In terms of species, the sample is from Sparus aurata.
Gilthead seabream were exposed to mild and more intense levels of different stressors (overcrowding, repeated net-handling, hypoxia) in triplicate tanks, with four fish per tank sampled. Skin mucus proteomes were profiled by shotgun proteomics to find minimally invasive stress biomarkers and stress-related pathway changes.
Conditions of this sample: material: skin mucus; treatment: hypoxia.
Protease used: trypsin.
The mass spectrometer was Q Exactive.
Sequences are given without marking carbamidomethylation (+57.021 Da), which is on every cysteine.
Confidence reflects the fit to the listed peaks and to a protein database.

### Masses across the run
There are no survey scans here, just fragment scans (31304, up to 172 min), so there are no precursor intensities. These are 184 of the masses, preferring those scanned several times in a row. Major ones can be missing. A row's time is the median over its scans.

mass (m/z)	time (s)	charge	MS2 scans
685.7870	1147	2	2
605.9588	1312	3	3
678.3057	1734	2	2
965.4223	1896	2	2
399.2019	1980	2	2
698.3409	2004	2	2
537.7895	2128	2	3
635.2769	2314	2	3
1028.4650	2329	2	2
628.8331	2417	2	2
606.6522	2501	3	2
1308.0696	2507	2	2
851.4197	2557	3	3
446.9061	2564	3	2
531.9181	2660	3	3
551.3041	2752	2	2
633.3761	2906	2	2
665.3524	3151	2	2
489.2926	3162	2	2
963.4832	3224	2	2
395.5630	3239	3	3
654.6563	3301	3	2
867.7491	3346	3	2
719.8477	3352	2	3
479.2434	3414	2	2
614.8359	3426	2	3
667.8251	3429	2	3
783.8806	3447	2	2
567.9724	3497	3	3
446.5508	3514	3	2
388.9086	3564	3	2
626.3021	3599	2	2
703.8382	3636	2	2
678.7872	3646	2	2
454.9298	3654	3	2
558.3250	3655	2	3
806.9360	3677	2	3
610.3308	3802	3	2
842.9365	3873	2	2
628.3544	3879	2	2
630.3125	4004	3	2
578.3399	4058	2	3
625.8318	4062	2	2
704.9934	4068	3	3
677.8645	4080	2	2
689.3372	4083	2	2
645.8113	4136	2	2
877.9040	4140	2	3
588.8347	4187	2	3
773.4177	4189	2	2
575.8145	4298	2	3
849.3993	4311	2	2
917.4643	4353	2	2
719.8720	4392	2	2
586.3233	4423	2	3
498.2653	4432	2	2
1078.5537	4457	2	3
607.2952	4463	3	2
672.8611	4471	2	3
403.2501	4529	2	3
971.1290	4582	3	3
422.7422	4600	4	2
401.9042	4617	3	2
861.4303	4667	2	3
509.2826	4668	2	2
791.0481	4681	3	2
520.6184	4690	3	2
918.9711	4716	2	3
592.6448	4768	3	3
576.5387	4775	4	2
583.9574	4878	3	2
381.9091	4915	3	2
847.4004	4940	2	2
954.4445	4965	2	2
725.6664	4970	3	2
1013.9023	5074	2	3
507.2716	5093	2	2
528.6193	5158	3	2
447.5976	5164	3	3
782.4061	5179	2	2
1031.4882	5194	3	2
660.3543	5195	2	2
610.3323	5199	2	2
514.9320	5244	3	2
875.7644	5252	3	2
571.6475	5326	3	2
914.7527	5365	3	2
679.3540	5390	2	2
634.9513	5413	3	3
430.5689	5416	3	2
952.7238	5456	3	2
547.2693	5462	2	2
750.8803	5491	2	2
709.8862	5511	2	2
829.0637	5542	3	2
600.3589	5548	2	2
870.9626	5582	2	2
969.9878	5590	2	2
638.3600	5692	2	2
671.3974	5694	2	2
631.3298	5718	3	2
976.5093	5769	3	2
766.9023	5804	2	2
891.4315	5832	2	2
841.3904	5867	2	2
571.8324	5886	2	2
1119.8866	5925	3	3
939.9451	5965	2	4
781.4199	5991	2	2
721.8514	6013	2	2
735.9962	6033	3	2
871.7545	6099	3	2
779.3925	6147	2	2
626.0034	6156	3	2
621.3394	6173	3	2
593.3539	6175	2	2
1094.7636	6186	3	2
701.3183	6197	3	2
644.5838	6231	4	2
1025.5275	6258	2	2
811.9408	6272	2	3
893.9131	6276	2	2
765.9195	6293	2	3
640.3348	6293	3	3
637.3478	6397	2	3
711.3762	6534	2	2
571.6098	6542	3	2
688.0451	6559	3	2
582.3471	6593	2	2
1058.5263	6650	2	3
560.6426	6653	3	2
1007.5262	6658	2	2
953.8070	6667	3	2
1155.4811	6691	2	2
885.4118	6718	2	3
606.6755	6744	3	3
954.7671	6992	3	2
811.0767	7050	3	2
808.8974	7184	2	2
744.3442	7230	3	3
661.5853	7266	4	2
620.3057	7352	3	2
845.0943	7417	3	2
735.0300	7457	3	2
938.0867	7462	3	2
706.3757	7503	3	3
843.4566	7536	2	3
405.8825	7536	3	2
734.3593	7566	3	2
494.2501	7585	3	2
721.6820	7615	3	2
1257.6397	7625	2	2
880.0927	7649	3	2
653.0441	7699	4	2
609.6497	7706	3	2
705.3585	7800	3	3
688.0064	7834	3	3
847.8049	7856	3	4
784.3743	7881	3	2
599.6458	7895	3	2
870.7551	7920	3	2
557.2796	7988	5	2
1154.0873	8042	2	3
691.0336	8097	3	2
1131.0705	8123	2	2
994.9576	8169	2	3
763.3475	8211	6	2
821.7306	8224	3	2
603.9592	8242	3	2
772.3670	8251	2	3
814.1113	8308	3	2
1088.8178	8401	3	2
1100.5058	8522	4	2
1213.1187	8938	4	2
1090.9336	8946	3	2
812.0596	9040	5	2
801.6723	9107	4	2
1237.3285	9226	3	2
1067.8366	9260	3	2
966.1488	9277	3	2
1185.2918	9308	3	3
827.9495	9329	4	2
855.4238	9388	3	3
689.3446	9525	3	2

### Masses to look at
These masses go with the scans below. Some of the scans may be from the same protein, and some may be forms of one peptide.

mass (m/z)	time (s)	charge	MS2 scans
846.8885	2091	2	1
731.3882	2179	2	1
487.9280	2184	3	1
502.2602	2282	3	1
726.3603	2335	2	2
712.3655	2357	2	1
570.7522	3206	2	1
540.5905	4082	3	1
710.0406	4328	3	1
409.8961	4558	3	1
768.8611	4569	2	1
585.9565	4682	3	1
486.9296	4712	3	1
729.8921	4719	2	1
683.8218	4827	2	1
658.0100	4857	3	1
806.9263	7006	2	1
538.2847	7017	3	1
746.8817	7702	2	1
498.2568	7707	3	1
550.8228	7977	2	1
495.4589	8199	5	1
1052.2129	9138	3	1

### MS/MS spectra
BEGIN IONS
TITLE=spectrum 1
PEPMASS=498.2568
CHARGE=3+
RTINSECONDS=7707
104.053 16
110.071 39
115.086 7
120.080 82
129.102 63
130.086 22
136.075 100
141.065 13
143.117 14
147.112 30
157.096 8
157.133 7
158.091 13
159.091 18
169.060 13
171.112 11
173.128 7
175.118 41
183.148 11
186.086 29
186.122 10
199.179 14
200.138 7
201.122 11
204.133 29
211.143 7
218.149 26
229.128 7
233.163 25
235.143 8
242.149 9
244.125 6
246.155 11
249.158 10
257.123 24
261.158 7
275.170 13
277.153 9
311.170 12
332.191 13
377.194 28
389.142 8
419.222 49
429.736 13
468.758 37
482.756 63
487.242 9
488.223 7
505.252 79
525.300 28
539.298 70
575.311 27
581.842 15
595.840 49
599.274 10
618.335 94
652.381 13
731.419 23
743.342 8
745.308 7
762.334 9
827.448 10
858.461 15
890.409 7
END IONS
Fragment matches: 136.075 -> immonium Y, 618.335 -> y5, 505.252 -> y4, 175.118 -> y1, 186.086 -> b2, 377.194 -> y3, 257.123 -> b3, 731.419 -> y6, 104.053 -> immonium M, 169.060 -> b2-NH3, 158.091 -> a2, 246.155 -> y2, 599.274 -> b6, 487.242 -> y4-H2O, 762.334 -> b7, 745.308 -> b7-NH3, 488.223 -> y4-NH3, 229.128 -> a3
Plausible peptides:
- ANAVENYLIQMAR [0.99]

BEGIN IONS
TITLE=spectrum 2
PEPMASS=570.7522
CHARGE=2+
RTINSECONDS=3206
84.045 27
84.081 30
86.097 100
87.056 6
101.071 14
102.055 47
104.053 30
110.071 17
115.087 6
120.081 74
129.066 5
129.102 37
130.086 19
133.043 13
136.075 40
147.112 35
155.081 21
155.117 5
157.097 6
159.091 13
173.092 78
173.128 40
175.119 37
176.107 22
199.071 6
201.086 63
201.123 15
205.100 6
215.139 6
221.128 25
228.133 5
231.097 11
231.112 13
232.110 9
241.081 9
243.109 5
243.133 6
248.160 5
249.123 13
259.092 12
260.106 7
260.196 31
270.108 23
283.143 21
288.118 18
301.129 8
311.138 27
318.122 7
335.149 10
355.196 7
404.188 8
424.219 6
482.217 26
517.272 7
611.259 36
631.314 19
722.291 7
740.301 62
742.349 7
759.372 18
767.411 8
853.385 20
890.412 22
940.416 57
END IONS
Fragment matches: 86.097 -> immonium L/I, 173.092 -> a2, 120.081 -> immonium F, 201.086 -> b2, 740.301 -> y5, 940.416 -> y7, 102.055 -> immonium E, 173.128 -> int(SL-CO), 175.119 -> y1, 611.259 -> y4, 84.045 -> immonium E-H2O, 482.217 -> y3, 270.108 -> b3-H2O, 853.385 -> y6, 288.118 -> b3, 201.123 -> int(SL), 133.043 -> immonium C(cam), 259.092 -> int(EE), 231.097 -> int(EE-CO), 335.149 -> y2, 241.081 -> int(EE-H2O), 722.291 -> y5-H2O, 318.122 -> y2-NH3, 215.139 -> int(LE-CO), 243.133 -> int(LE)
Plausible peptides:
- AESLEEFCR [0.99]

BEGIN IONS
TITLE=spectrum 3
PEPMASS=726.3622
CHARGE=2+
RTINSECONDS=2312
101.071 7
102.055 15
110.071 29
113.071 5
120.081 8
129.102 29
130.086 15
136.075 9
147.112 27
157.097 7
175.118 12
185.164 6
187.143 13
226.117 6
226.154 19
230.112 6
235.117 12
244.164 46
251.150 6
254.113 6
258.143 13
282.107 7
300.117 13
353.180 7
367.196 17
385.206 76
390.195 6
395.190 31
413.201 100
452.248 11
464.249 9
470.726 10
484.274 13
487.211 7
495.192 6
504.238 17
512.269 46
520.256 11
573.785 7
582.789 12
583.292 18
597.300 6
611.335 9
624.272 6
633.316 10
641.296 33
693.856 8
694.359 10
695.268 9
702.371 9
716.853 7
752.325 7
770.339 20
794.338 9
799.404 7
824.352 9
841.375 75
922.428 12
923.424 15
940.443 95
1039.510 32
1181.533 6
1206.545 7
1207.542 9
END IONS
Fragment matches: no assignments
Plausible peptides: no peptide assigned

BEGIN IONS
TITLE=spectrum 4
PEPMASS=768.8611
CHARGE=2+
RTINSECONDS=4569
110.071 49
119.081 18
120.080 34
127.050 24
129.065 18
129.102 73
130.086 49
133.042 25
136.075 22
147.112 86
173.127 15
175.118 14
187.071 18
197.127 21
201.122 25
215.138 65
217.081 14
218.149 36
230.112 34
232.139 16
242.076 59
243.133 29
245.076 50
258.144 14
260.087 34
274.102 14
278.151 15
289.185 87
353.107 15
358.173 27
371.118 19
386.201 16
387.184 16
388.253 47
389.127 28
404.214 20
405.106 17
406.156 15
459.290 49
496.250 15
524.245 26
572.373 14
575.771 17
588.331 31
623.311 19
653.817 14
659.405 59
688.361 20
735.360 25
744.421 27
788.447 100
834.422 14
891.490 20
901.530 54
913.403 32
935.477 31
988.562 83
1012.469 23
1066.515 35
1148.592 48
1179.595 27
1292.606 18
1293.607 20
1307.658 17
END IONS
Fragment matches: 788.447 -> y8, 289.185 -> y3, 147.112 -> y1, 988.562 -> y10, 129.102 -> y1-H2O, 215.138 -> int(IE-CO), 659.405 -> y7, 242.076 -> b3-H2O, 901.530 -> y9, 245.076 -> int(DE), 459.290 -> y5, 130.086 -> y1-NH3, 1148.592 -> y11, 388.253 -> y4, 218.149 -> y2, 260.087 -> b3, 243.133 -> int(IE), 389.127 -> b4, 201.122 -> y2-NH3, 133.042 -> immonium C(cam), 127.050 -> b2-H2O, 371.118 -> b4-H2O, 405.106 -> int(DEC), 217.081 -> int(ES), 572.373 -> y6
Plausible peptides:
- GSDECSIESIAVAAK [0.99]

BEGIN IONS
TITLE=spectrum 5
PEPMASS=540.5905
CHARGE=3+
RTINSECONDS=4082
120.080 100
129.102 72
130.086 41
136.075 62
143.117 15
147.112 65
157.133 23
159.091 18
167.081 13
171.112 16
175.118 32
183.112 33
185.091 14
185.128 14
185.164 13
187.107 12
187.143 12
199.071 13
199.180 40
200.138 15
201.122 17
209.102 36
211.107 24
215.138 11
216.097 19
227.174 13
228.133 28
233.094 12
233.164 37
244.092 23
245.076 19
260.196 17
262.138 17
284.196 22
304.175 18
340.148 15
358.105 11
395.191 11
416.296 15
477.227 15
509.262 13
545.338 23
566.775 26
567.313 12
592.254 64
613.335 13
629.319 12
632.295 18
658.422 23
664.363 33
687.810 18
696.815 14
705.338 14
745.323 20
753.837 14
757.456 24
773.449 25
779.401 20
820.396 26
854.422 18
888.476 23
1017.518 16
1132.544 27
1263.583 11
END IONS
Fragment matches: 129.102 -> y1-H2O, 147.112 -> y1, 130.086 -> y1-NH3, 228.133 -> b2, 1132.544 -> y9, 566.775 -> y9++, 773.449 -> y6, 211.107 -> b2-NH3, 545.338 -> y4, 888.476 -> y7, 658.422 -> y5, 745.323 -> y12-NH3++, 687.810 -> y11-H2O++, 632.295 -> y10++, 260.196 -> y2, 1017.518 -> y8, 340.148 -> b3-NH3, 200.138 -> a2, 416.296 -> y3, 696.815 -> y11++, 753.837 -> y12++, 509.262 -> y8++, 1263.583 -> y10
Plausible peptides:
- LNEMDEDDLERLK [0.99]

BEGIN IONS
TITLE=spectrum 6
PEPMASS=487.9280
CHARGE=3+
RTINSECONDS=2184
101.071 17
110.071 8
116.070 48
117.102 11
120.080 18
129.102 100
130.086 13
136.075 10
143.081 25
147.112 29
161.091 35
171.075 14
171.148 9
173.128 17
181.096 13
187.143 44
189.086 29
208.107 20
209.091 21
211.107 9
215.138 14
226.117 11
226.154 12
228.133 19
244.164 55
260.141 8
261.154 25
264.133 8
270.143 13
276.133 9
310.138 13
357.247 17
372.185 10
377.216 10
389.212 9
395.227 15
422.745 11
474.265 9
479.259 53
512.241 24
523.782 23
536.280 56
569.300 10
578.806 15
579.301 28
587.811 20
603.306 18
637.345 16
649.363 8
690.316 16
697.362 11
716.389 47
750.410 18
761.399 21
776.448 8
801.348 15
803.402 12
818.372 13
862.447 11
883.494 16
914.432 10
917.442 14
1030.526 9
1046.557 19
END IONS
Fragment matches: 129.102 -> y1-H2O, 244.164 -> y2, 161.091 -> a2, 147.112 -> y1, 189.086 -> b2, 579.301 -> y10-NH3++, 523.782 -> y9++, 587.811 -> y10++, 1046.557 -> y9, 357.247 -> y3, 101.071 -> immonium Q, 883.494 -> y8, 637.345 -> y11++, 578.806 -> y10-H2O++, 171.075 -> b2-H2O, 270.143 -> b3-H2O, 130.086 -> y1-NH3, 226.154 -> y2-H2O, 136.075 -> immonium Y
Plausible peptides:
- STVQYASRPDLPK [0.99]

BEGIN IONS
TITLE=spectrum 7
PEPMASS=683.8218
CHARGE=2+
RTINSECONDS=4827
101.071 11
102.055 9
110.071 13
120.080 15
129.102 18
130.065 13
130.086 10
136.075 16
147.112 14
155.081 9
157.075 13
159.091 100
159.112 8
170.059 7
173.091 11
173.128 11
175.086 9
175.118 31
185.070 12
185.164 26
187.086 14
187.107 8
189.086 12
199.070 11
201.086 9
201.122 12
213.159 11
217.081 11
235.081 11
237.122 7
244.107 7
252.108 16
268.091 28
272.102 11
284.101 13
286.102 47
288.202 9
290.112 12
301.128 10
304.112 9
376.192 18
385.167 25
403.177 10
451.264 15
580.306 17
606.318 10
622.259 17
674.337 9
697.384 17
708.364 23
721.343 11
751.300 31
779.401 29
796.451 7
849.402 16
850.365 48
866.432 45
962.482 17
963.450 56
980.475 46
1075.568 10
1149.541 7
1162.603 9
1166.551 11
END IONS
Fragment matches: 159.091 -> immonium W, 963.450 -> y8-NH3, 980.475 -> y8, 866.432 -> y7, 175.118 -> y1, 779.401 -> y6, 708.364 -> y5, 580.306 -> y4, 849.402 -> y7-NH3, 136.075 -> immonium Y, 451.264 -> y3, 173.091 -> a2, 101.071 -> immonium Q, 1166.551 -> y9, 301.128 -> int(WN), 102.055 -> a1, 288.202 -> y2, 201.086 -> b2
Plausible peptides:
- EAWNSAQEYLR [0.99]

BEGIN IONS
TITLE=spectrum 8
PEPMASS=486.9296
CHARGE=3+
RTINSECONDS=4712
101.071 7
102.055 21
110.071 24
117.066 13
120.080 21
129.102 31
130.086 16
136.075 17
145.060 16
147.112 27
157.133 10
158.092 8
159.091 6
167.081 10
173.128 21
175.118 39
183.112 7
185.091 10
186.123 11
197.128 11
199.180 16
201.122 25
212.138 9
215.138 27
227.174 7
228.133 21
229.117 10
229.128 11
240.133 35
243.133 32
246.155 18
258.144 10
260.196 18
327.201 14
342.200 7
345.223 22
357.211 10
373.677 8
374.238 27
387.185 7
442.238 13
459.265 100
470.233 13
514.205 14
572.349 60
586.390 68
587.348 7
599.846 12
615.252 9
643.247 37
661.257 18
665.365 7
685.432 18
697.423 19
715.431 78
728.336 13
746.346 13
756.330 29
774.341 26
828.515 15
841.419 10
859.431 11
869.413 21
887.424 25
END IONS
Fragment matches: 459.265 -> y4, 572.349 -> y5, 175.118 -> y1, 643.247 -> b5-H2O, 756.330 -> b6-H2O, 774.341 -> b6, 887.424 -> b7, 345.223 -> y3, 102.055 -> a1, 869.413 -> b7-H2O, 661.257 -> b5, 685.432 -> y6, 246.155 -> y2, 327.201 -> int(INV), 514.205 -> b4-H2O, 442.238 -> y4-NH3, 746.346 -> a6, 599.846 -> y10++, 859.431 -> a7, 229.128 -> y2-NH3, 158.092 -> y1-NH3, 665.365 -> y11++
Plausible peptides:
- EMDREILINVAR [0.99]
Another precursor seems to contribute: GSLEVLNLK [z=2] - 145.060 -> b2, 147.112 -> y1, 258.144 -> b3, 260.196 -> y2, 374.238 -> y3, 387.185 -> b4, 586.390 -> y5, 715.431 -> y6, 828.515 -> y7

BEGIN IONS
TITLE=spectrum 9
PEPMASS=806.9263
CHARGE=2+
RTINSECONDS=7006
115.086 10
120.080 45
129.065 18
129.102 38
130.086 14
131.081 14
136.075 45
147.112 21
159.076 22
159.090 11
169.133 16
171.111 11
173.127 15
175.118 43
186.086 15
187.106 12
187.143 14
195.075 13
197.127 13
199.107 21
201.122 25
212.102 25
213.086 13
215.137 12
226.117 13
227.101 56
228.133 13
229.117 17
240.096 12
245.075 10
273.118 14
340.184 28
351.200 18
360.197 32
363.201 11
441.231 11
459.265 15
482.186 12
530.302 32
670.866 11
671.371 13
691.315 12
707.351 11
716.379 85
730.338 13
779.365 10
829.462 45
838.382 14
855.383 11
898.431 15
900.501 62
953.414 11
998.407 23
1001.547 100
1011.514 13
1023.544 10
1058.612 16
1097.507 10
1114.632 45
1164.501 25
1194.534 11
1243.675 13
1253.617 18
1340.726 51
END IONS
Fragment matches: 1001.547 -> y9, 716.379 -> y6, 900.501 -> y8, 227.101 -> int(PE), 1340.726 -> y12, 1114.632 -> y10, 829.462 -> y7, 175.118 -> y1, 530.302 -> y5, 360.197 -> y3, 340.184 -> int(PEL), 212.102 -> int(NP), 159.076 -> b2, 199.107 -> int(PE-CO), 186.086 -> int(AN), 459.265 -> y4, 187.143 -> int(LT-CO), 131.081 -> a2, 273.118 -> b3, 197.127 -> int(LT-H2O), 671.371 -> y12++ 13C, 228.133 -> int(AVG), 1243.675 -> y11, 215.137 -> int(LT), 482.186 -> b5-NH3, 159.090 -> immonium W, 670.866 -> y12++, 441.231 -> int(PELT), 171.111 -> int(AV)
Plausible peptides:
- SANPELTAIWAVGQR [0.99]

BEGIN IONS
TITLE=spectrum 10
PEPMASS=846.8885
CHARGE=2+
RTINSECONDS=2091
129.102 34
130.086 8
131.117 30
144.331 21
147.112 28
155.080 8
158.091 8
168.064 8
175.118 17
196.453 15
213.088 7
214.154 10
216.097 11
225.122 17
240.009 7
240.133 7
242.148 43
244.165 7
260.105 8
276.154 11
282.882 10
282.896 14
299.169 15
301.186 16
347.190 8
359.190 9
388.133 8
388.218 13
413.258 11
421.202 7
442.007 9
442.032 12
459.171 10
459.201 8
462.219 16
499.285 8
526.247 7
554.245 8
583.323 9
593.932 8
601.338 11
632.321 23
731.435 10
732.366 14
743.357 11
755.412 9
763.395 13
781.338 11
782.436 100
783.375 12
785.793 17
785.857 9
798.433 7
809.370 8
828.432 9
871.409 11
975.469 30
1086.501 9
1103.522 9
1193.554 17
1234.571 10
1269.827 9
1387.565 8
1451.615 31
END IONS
Fragment matches: 242.148 -> b2, 129.102 -> y1-H2O, 1451.615 -> y13, 975.469 -> y9, 147.112 -> y1, 632.321 -> y6, 225.122 -> b2-NH3, 462.219 -> y4, 299.169 -> b3, 276.154 -> y2, 743.357 -> y7-NH3, 871.409 -> y8-NH3, 781.338 -> y14-H2O++, 1234.571 -> y11, 214.154 -> a2, 1086.501 -> y10-NH3, 1103.522 -> y10, 130.086 -> y1-NH3, 347.190 -> y3, 459.201 -> b4
Plausible peptides:
- LQGCMQSQQGLDAEK [0.99]

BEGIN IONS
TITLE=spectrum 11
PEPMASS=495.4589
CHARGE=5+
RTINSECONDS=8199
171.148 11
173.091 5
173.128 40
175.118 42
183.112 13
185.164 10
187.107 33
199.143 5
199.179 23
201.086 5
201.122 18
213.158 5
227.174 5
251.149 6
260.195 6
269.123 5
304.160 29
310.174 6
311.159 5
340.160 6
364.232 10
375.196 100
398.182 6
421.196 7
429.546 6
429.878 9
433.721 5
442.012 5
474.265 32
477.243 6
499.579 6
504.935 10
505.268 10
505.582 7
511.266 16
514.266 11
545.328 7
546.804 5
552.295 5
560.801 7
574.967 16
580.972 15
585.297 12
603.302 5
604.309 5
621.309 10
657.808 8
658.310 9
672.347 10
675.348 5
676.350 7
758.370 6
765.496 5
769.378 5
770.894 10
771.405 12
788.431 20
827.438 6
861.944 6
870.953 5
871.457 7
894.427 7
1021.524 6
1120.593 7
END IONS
Fragment matches: 375.196 -> y3, 175.118 -> y1, 173.128 -> int(IS-CO), 474.265 -> y4, 304.160 -> y2, 199.179 -> a2, 201.122 -> int(IS), 511.266 -> b9++, 580.972 -> b15+++, 183.112 -> int(IS-H2O), 585.297 -> y5-NH3, 514.266 -> b13+++, 621.309 -> int(PWHIS), 770.894 -> b13++, 364.232 -> b3, 1120.593 -> b10, 421.196 -> int(PWH), 871.457 -> b15++ 13C, 560.801 -> b10++, 861.944 -> b15-H2O++, 251.149 -> int(IH), 827.438 -> b14++, 1021.524 -> b9, 870.953 -> b15++, 173.091 -> int(AE-CO), 227.174 -> b2, 201.086 -> int(AE)
Plausible peptides:
- LIHGLKDEDVPWHISMQVAER [0.99]

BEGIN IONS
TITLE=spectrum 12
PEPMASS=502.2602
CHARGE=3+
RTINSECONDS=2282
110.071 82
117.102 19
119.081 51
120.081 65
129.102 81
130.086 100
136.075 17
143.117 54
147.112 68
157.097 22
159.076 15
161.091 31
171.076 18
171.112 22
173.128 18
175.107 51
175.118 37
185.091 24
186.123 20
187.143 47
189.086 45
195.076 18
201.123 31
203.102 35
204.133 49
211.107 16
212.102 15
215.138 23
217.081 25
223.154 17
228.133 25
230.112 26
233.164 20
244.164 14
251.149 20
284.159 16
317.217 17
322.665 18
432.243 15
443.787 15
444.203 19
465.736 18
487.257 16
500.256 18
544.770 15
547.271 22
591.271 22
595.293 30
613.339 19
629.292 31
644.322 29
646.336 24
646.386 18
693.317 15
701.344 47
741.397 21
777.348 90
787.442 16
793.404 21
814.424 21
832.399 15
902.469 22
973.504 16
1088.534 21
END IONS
Fragment matches: 130.086 -> y1-NH3, 110.071 -> immonium H, 129.102 -> y1-H2O, 147.112 -> y1, 120.081 -> immonium F, 175.107 -> a2, 203.102 -> b2, 595.293 -> y10++, 185.091 -> b2-H2O, 902.469 -> y7, 1088.534 -> y9, 973.504 -> y8, 787.442 -> y6, 487.257 -> y8++, 544.770 -> y9++
Plausible peptides:
- TTLTDADVEHFKK [0.99]

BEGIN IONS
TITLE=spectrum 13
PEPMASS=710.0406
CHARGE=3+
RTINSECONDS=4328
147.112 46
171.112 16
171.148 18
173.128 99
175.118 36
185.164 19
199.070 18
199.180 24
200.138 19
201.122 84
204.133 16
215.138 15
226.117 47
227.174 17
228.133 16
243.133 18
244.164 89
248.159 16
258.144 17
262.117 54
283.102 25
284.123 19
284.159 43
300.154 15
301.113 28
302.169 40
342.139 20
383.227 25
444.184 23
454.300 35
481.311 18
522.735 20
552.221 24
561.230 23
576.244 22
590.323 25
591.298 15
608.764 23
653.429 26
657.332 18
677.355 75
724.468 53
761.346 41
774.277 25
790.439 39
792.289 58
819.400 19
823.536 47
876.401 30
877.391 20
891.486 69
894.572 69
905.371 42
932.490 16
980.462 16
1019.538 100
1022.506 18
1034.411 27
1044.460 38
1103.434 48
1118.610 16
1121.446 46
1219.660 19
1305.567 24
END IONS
Fragment matches: 244.164 -> y2, 894.572 -> y9, 792.289 -> b7, 724.468 -> y7, 1103.434 -> b10-H2O, 823.536 -> y8, 1121.446 -> b10, 147.112 -> y1, 905.371 -> b8, 454.300 -> y4, 1034.411 -> b9, 653.429 -> y6, 774.277 -> b7-H2O, 552.221 -> b10-H2O++, 1305.567 -> b12, 444.184 -> b8-H2O++, 608.764 -> b11-H2O++, 561.230 -> b10++
Plausible peptides:
- RGSDECSIESIAVAAKPIPK [0.99]

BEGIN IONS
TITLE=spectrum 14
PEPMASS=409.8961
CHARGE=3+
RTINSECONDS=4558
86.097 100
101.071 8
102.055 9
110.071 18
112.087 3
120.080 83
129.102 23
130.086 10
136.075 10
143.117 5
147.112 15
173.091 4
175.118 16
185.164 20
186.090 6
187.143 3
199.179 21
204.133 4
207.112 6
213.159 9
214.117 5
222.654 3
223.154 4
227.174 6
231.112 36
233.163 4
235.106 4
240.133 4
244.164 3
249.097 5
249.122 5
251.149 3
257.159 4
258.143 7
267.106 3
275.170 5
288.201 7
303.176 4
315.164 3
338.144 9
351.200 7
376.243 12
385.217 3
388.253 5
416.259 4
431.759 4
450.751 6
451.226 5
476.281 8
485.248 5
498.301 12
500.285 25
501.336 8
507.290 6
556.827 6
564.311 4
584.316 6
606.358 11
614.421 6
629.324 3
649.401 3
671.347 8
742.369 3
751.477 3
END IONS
Fragment matches: 86.097 -> immonium L/I, 120.080 -> immonium F, 129.102 -> y1-H2O, 199.179 -> int(IL-CO), 110.071 -> immonium H, 147.112 -> y1, 376.243 -> y6++, 130.086 -> y1-NH3, 102.055 -> a1, 338.144 -> int(AEH), 101.071 -> immonium Q, 476.281 -> y8++, 501.336 -> y4, 258.143 -> y2-NH3, 614.421 -> y5, 227.174 -> int(IL), 275.170 -> y2, 249.097 -> int(EH-H2O), 451.226 -> int(AEHI), 388.253 -> y3, 249.122 -> a2, 431.759 -> y7-H2O++, 223.154 -> int(HI-CO), 257.159 -> y2-H2O, 251.149 -> int(HI), 267.106 -> int(EH), 751.477 -> y6
Plausible peptides:
- EFAEHILLQK [0.99]

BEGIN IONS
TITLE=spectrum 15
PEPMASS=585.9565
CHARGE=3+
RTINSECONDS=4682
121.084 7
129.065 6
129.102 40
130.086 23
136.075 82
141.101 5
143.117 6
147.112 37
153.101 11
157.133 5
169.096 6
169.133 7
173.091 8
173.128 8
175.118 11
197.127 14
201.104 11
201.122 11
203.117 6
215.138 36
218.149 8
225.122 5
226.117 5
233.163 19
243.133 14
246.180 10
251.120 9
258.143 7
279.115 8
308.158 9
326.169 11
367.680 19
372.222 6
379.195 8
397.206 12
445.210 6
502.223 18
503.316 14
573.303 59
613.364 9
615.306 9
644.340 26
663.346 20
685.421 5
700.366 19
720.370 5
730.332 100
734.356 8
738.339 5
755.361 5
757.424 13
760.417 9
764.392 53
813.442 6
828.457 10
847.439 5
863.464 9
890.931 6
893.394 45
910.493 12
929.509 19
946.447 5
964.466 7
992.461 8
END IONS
Fragment matches: 730.332 -> b6, 136.075 -> immonium Y, 764.392 -> y7, 893.394 -> b7, 129.102 -> y1-H2O, 147.112 -> y1, 215.138 -> y4-NH3++, 130.086 -> y1-NH3, 663.346 -> y6, 502.223 -> b4, 243.133 -> int(EL), 503.316 -> y5, 201.122 -> int(VT), 246.180 -> y2, 863.464 -> y8, 615.306 -> b5, 308.158 -> b5++, 992.461 -> b8, 173.128 -> int(VT-CO), 964.466 -> a8, 258.143 -> int(GSL), 225.122 -> int(EL-H2O)
Plausible peptides:
- RESELDYVTCGSLVK [0.99]

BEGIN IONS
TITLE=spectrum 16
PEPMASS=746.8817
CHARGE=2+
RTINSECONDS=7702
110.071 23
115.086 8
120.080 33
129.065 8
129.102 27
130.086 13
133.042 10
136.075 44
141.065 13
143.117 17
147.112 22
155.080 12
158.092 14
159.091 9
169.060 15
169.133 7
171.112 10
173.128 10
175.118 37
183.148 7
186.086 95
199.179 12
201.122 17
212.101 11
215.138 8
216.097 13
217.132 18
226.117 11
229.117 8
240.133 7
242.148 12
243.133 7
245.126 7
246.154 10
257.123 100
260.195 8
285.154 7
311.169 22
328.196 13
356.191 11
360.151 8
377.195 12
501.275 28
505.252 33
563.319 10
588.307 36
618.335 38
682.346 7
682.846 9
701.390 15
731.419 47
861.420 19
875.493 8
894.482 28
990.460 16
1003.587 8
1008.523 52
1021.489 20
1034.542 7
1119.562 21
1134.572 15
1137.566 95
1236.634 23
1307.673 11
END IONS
Same neutral mass as scan 1, in a different charge state and at about the same time. The peaks in common include that scan's b2, b3, y1, y2, y3, y4, y5 and y6.
Fragment matches: 257.123 -> b3, 1137.566 -> y9, 186.086 -> b2, 1008.523 -> y8, 731.419 -> y6, 136.075 -> immonium Y, 618.335 -> y5, 175.118 -> y1, 505.252 -> y4, 894.482 -> y7, 1236.634 -> y10, 1119.562 -> y9-H2O, 143.117 -> int(AV-CO), 201.122 -> int(VE-CO), 169.060 -> b2-NH3, 158.092 -> a2, 328.196 -> a4, 377.195 -> y3, 242.148 -> int(IQ), 1307.673 -> y11, 356.191 -> b4, 171.112 -> int(AV), 246.154 -> y2, 229.117 -> int(VE), 285.154 -> int(NAV)
Plausible peptides:
- ANAVENYLIQMAR [0.99]

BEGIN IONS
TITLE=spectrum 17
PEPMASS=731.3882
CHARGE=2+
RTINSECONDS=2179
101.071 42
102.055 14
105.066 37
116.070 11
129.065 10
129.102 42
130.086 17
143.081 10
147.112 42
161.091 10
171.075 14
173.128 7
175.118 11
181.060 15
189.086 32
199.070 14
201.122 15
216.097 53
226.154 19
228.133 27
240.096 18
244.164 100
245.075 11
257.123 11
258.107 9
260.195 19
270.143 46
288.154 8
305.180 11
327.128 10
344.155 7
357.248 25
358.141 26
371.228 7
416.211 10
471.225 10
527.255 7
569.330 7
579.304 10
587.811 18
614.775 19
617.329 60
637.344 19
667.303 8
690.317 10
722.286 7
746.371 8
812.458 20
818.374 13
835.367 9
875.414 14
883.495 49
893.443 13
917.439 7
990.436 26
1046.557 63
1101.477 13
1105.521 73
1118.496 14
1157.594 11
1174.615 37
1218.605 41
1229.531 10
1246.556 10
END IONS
The same neutral mass as scan 6, in a different charge state and at about the same time. Shared peaks include that scan's b2, y1, y2, y3, y8, y9, y10++ and y11++.
Fragment matches: 244.164 -> y2, 1105.521 -> b10, 1046.557 -> y9, 883.495 -> y8, 270.143 -> b3-H2O, 101.071 -> immonium Q, 129.102 -> y1-H2O, 147.112 -> y1, 1218.605 -> b11, 1174.615 -> y10, 189.086 -> b2, 228.133 -> int(VQ), 357.248 -> y3, 812.458 -> y7, 637.344 -> y11++, 226.154 -> y2-H2O, 587.811 -> y10++, 130.086 -> y1-NH3, 201.122 -> int(TV), 171.075 -> b2-H2O, 893.443 -> b8, 1157.594 -> y10-NH3, 161.091 -> a2, 416.211 -> b4, 288.154 -> b3, 173.128 -> int(TV-CO), 569.330 -> y5
Plausible peptides:
- STVQYASRPDLPK [0.99]
Another precursor seems to contribute: SQQQDEEPMEIK [z=2] - 216.097 -> b2, 260.195 -> y2, 344.155 -> b3, 617.329 -> y5, 746.371 -> y6, 875.414 -> y7, 990.436 -> y8, 1118.496 -> y9, 1246.556 -> y10

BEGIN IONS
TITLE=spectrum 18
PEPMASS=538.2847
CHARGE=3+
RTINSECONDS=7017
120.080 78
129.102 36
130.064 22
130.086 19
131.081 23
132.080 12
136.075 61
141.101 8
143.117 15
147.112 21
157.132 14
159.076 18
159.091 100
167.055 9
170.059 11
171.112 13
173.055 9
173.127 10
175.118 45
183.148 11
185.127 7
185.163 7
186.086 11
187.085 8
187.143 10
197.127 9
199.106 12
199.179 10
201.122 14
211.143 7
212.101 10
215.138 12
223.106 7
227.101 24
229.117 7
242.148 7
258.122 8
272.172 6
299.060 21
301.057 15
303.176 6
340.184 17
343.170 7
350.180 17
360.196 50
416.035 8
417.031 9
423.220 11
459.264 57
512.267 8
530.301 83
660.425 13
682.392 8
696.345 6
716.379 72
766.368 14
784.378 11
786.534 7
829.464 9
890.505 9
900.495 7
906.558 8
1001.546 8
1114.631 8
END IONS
Same neutral mass as scan 9, in a different charge state and at about the same time. Shared peaks include that scan's y3, y4, y5, y6, y7, y8, y9 and y10.
Fragment matches: 159.091 -> immonium W, 530.301 -> y5, 716.379 -> y6, 459.264 -> y4, 360.196 -> y3, 175.118 -> y1, 227.101 -> int(PE), 131.081 -> a2, 159.076 -> b2, 350.180 -> y6-NH3++, 340.184 -> int(PEL), 143.117 -> int(AV-CO), 157.132 -> int(AI-CO), 766.368 -> b8-H2O, 171.112 -> int(AV), 199.106 -> int(PE-CO), 215.138 -> int(LT), 784.378 -> b8, 186.086 -> int(AN), 187.143 -> int(LT-CO), 212.101 -> int(NP), 197.127 -> int(LT-H2O), 829.464 -> y7, 1001.546 -> y9, 512.267 -> int(PELTA), 1114.631 -> y10, 258.122 -> int(WA), 900.495 -> y8, 185.127 -> int(AI), 343.170 -> y3-NH3, 303.176 -> y2
Plausible peptides:
- SANPELTAIWAVGQR [0.99]

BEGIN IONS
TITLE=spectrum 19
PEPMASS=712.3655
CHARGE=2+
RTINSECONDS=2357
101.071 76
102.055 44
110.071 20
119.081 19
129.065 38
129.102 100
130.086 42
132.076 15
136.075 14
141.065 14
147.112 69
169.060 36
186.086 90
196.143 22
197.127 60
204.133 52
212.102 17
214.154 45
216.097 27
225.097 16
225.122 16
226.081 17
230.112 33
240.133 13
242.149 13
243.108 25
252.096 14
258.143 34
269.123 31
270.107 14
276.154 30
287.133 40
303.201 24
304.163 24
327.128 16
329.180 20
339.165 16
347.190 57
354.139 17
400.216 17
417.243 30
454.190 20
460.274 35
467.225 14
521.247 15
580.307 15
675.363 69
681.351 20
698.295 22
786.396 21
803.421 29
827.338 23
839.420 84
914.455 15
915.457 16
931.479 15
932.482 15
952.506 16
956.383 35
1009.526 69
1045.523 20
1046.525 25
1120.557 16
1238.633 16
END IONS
Fragment matches: 129.102 -> y1-H2O, 186.086 -> b2, 839.420 -> y8, 101.071 -> immonium Q, 1009.526 -> y10, 147.112 -> y1, 204.133 -> y2, 130.086 -> y1-NH3, 287.133 -> b3, 169.060 -> b2-NH3, 269.123 -> b3-H2O, 417.243 -> y4, 303.201 -> y3, 329.180 -> int(GLGT), 681.351 -> y6, 400.216 -> y4-NH3, 1120.557 -> y11-NH3, 952.506 -> y9, 1238.633 -> y12, 580.307 -> y5, 270.107 -> b3-NH3, 136.075 -> immonium Y
Plausible peptides:
- GQTQGLGTTYNVGK [0.99]
Another precursor seems to contribute: QLDDKDEEINQQSQLAEK [z=3] - 242.149 -> b2, 276.154 -> y2, 347.190 -> y3, 460.274 -> y4, 675.363 -> y6, 803.421 -> y7, 931.479 -> y8, 1045.523 -> y9

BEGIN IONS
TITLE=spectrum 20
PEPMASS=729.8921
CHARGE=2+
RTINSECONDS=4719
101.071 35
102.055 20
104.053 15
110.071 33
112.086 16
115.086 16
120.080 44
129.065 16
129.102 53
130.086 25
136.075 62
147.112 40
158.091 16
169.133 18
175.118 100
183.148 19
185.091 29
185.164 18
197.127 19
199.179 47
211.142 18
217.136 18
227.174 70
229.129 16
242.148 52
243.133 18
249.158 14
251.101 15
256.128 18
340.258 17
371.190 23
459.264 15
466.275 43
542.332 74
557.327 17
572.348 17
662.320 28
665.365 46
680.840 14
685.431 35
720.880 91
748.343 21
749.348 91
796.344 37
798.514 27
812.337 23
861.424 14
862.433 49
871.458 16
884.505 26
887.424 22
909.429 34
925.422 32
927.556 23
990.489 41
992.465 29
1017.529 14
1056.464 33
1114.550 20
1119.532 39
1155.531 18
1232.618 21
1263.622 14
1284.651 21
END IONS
The same neutral mass as scan 8, at another charge and at about the same time. The peaks in common include scan 8's b7, y1, y4, y5, y6 and y11++.
Fragment matches: 175.118 -> y1, 720.880 -> precursor-H2O++, 542.332 -> y9++, 665.365 -> y11++, 685.431 -> y6, 798.514 -> y7, 927.556 -> y8, 887.424 -> b7, 1284.651 -> b11, 102.055 -> a1, 1114.550 -> b9, 572.348 -> y5, 340.258 -> int(ILI), 229.129 -> y2-NH3, 158.091 -> y1-NH3, 112.086 -> immonium R-NH3, 459.264 -> y4, 104.053 -> immonium M
Plausible peptides:
- EMDREILINVAR [0.99]

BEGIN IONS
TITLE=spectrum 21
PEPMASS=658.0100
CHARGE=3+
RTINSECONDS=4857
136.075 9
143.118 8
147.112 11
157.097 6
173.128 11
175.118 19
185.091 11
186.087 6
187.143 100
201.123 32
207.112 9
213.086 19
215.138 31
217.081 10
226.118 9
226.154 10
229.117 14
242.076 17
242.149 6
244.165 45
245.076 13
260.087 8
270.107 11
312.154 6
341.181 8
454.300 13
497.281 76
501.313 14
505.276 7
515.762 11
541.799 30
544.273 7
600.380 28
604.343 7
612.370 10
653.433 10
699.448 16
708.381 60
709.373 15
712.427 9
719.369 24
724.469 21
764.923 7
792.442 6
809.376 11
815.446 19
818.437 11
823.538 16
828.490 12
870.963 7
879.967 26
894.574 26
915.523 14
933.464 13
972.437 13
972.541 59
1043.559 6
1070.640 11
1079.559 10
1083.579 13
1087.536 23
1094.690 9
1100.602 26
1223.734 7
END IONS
Compared with scan 13, the neutral mass is about 156.09 Da lighter. Shared peaks include that scan's y1, y2, y4, y6, y7, y8 and y9.
Fragment matches: 244.165 -> y2, 894.574 -> y9, 724.469 -> y7, 242.076 -> b3-H2O, 823.538 -> y8, 454.300 -> y4, 147.112 -> y1, 226.154 -> y2-H2O, 653.433 -> y6, 612.370 -> y12++, 712.427 -> y14++, 1094.690 -> y11, 260.087 -> b3, 1223.734 -> y12, 792.442 -> y15++
Plausible peptides:
- GSDECSIESIAVAAKPIPK [0.99]
Another precursor seems to contribute: TLQGSEVVNVLR [z=2] - 175.118 -> y1, 215.138 -> b2, 501.313 -> y4, 600.380 -> y5, 699.448 -> y6, 828.490 -> y7, 915.523 -> y8, 972.541 -> y9, 1100.602 -> y10

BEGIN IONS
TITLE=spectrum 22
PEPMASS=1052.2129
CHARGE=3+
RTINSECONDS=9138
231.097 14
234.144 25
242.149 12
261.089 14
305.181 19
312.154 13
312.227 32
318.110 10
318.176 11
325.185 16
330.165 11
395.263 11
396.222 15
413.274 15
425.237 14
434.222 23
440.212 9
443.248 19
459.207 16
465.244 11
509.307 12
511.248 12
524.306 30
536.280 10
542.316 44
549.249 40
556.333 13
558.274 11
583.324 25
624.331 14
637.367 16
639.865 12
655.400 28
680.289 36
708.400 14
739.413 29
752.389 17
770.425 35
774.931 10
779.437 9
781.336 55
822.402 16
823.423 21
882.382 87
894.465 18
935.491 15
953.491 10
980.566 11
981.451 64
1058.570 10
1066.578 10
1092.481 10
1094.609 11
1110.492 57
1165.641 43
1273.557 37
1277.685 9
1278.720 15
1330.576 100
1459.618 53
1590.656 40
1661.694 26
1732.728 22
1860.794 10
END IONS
Fragment matches: 822.402 -> y8, 935.491 -> y9, 465.244 -> y4, 318.176 -> y3, 536.280 -> y5, 1058.570 -> b11, 1277.685 -> y12
Plausible peptides:
- VHPLAGQGANLGFGDVACLTQLLSQAAFNGK [0.60]
- something unlisted [0.40]

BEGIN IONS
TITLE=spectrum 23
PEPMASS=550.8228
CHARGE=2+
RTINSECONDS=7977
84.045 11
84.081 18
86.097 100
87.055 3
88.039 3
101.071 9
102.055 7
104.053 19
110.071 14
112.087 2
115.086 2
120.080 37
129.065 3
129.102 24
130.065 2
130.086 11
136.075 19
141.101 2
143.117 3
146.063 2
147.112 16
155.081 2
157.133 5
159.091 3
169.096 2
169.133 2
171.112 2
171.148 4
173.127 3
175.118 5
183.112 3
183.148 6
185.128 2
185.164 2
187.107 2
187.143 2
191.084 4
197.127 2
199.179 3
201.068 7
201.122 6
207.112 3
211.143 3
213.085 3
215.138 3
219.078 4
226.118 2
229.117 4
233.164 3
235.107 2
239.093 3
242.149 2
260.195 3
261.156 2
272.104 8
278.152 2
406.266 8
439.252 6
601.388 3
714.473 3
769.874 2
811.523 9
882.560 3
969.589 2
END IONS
Fragment matches: 86.097 -> immonium L/I, 129.102 -> y1-H2O, 104.053 -> immonium M, 84.081 -> immonium K-NH3, 147.112 -> y1, 130.086 -> y1-NH3, 811.523 -> y7, 406.266 -> y7++, 272.104 -> b3-H2O, 201.068 -> b2-H2O, 183.148 -> int(PL-CO), 201.122 -> int(LD-CO), 439.252 -> int(PLLD), 219.078 -> b2, 229.117 -> int(LD), 191.084 -> a2, 211.143 -> int(PL), 88.039 -> immonium D, 714.473 -> y6, 601.388 -> y5, 260.195 -> y2, 882.560 -> y8, 169.096 -> int(AP), 141.101 -> int(AP-CO), 969.589 -> y9
Plausible peptides:
- MSAPLLDILK [0.99]

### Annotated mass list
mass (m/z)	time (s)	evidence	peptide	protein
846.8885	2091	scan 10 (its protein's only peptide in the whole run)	LQGCMQSQQGLDAEK	sh3bp1 (rests on one peptide)
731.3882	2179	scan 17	STVQYASRPDLPK	ABHD10
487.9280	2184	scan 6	STVQYASRPDLPK	ABHD10
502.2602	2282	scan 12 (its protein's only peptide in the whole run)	TTLTDADVEHFKK	Uncharacterized LOC115577661 (A0A671USF7) (rests on one peptide)
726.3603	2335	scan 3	unknown	-
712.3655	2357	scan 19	GQTQGLGTTYNVGK	VILL
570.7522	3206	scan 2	AESLEEFCR	ABHD10
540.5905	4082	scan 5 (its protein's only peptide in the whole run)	LNEMDEDDLERLK	TXNDC9 (rests on one peptide)
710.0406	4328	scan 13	RGSDECSIESIAVAAKPIPK	CTSC
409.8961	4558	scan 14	EFAEHILLQK	CMAS
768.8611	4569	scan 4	GSDECSIESIAVAAK	CTSC
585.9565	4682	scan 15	RESELDYVTCGSLVK	SDF2L1
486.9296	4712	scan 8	EMDREILINVAR	CCT6B
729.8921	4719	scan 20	EMDREILINVAR	CCT6B
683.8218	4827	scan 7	EAWNSAQEYLR	VILL
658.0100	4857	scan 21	GSDECSIESIAVAAKPIPK	CTSC
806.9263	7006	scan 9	SANPELTAIWAVGQR	cops8
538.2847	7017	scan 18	SANPELTAIWAVGQR	cops8
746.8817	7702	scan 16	ANAVENYLIQMAR	PDCD5
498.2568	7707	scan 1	ANAVENYLIQMAR	PDCD5
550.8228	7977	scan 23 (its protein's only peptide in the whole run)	MSAPLLDILK	ACACA (rests on one peptide)
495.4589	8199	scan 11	LIHGLKDEDVPWHISMQVAER	ABHD10
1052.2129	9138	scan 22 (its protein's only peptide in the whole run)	VHPLAGQGANLGFGDVACLTQLLSQAAFNGK (uncertain)	COQ6, if the peptide is right (rests on one peptide)

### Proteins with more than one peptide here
- Scans 2, 6, 11 and 17: 3 peptides of Palmitoyl-protein thioesterase ABHD10, mitochondrial (ABHD10, A0A671TV69). These scans cover residues 38-50, 78-86 and 228-248 of its 290 residues.
- Scans 4, 13 and 21: 3 peptides of Dipeptidyl peptidase 1 (CTSC, A0A671UTY8). These scans cover residues 437-456 of its 457 residues.
- Scans 7 and 19: 2 peptides of Villin like (VILL, A0A671X078). These scans cover residues 383-396 and 703-713 of its 916 residues.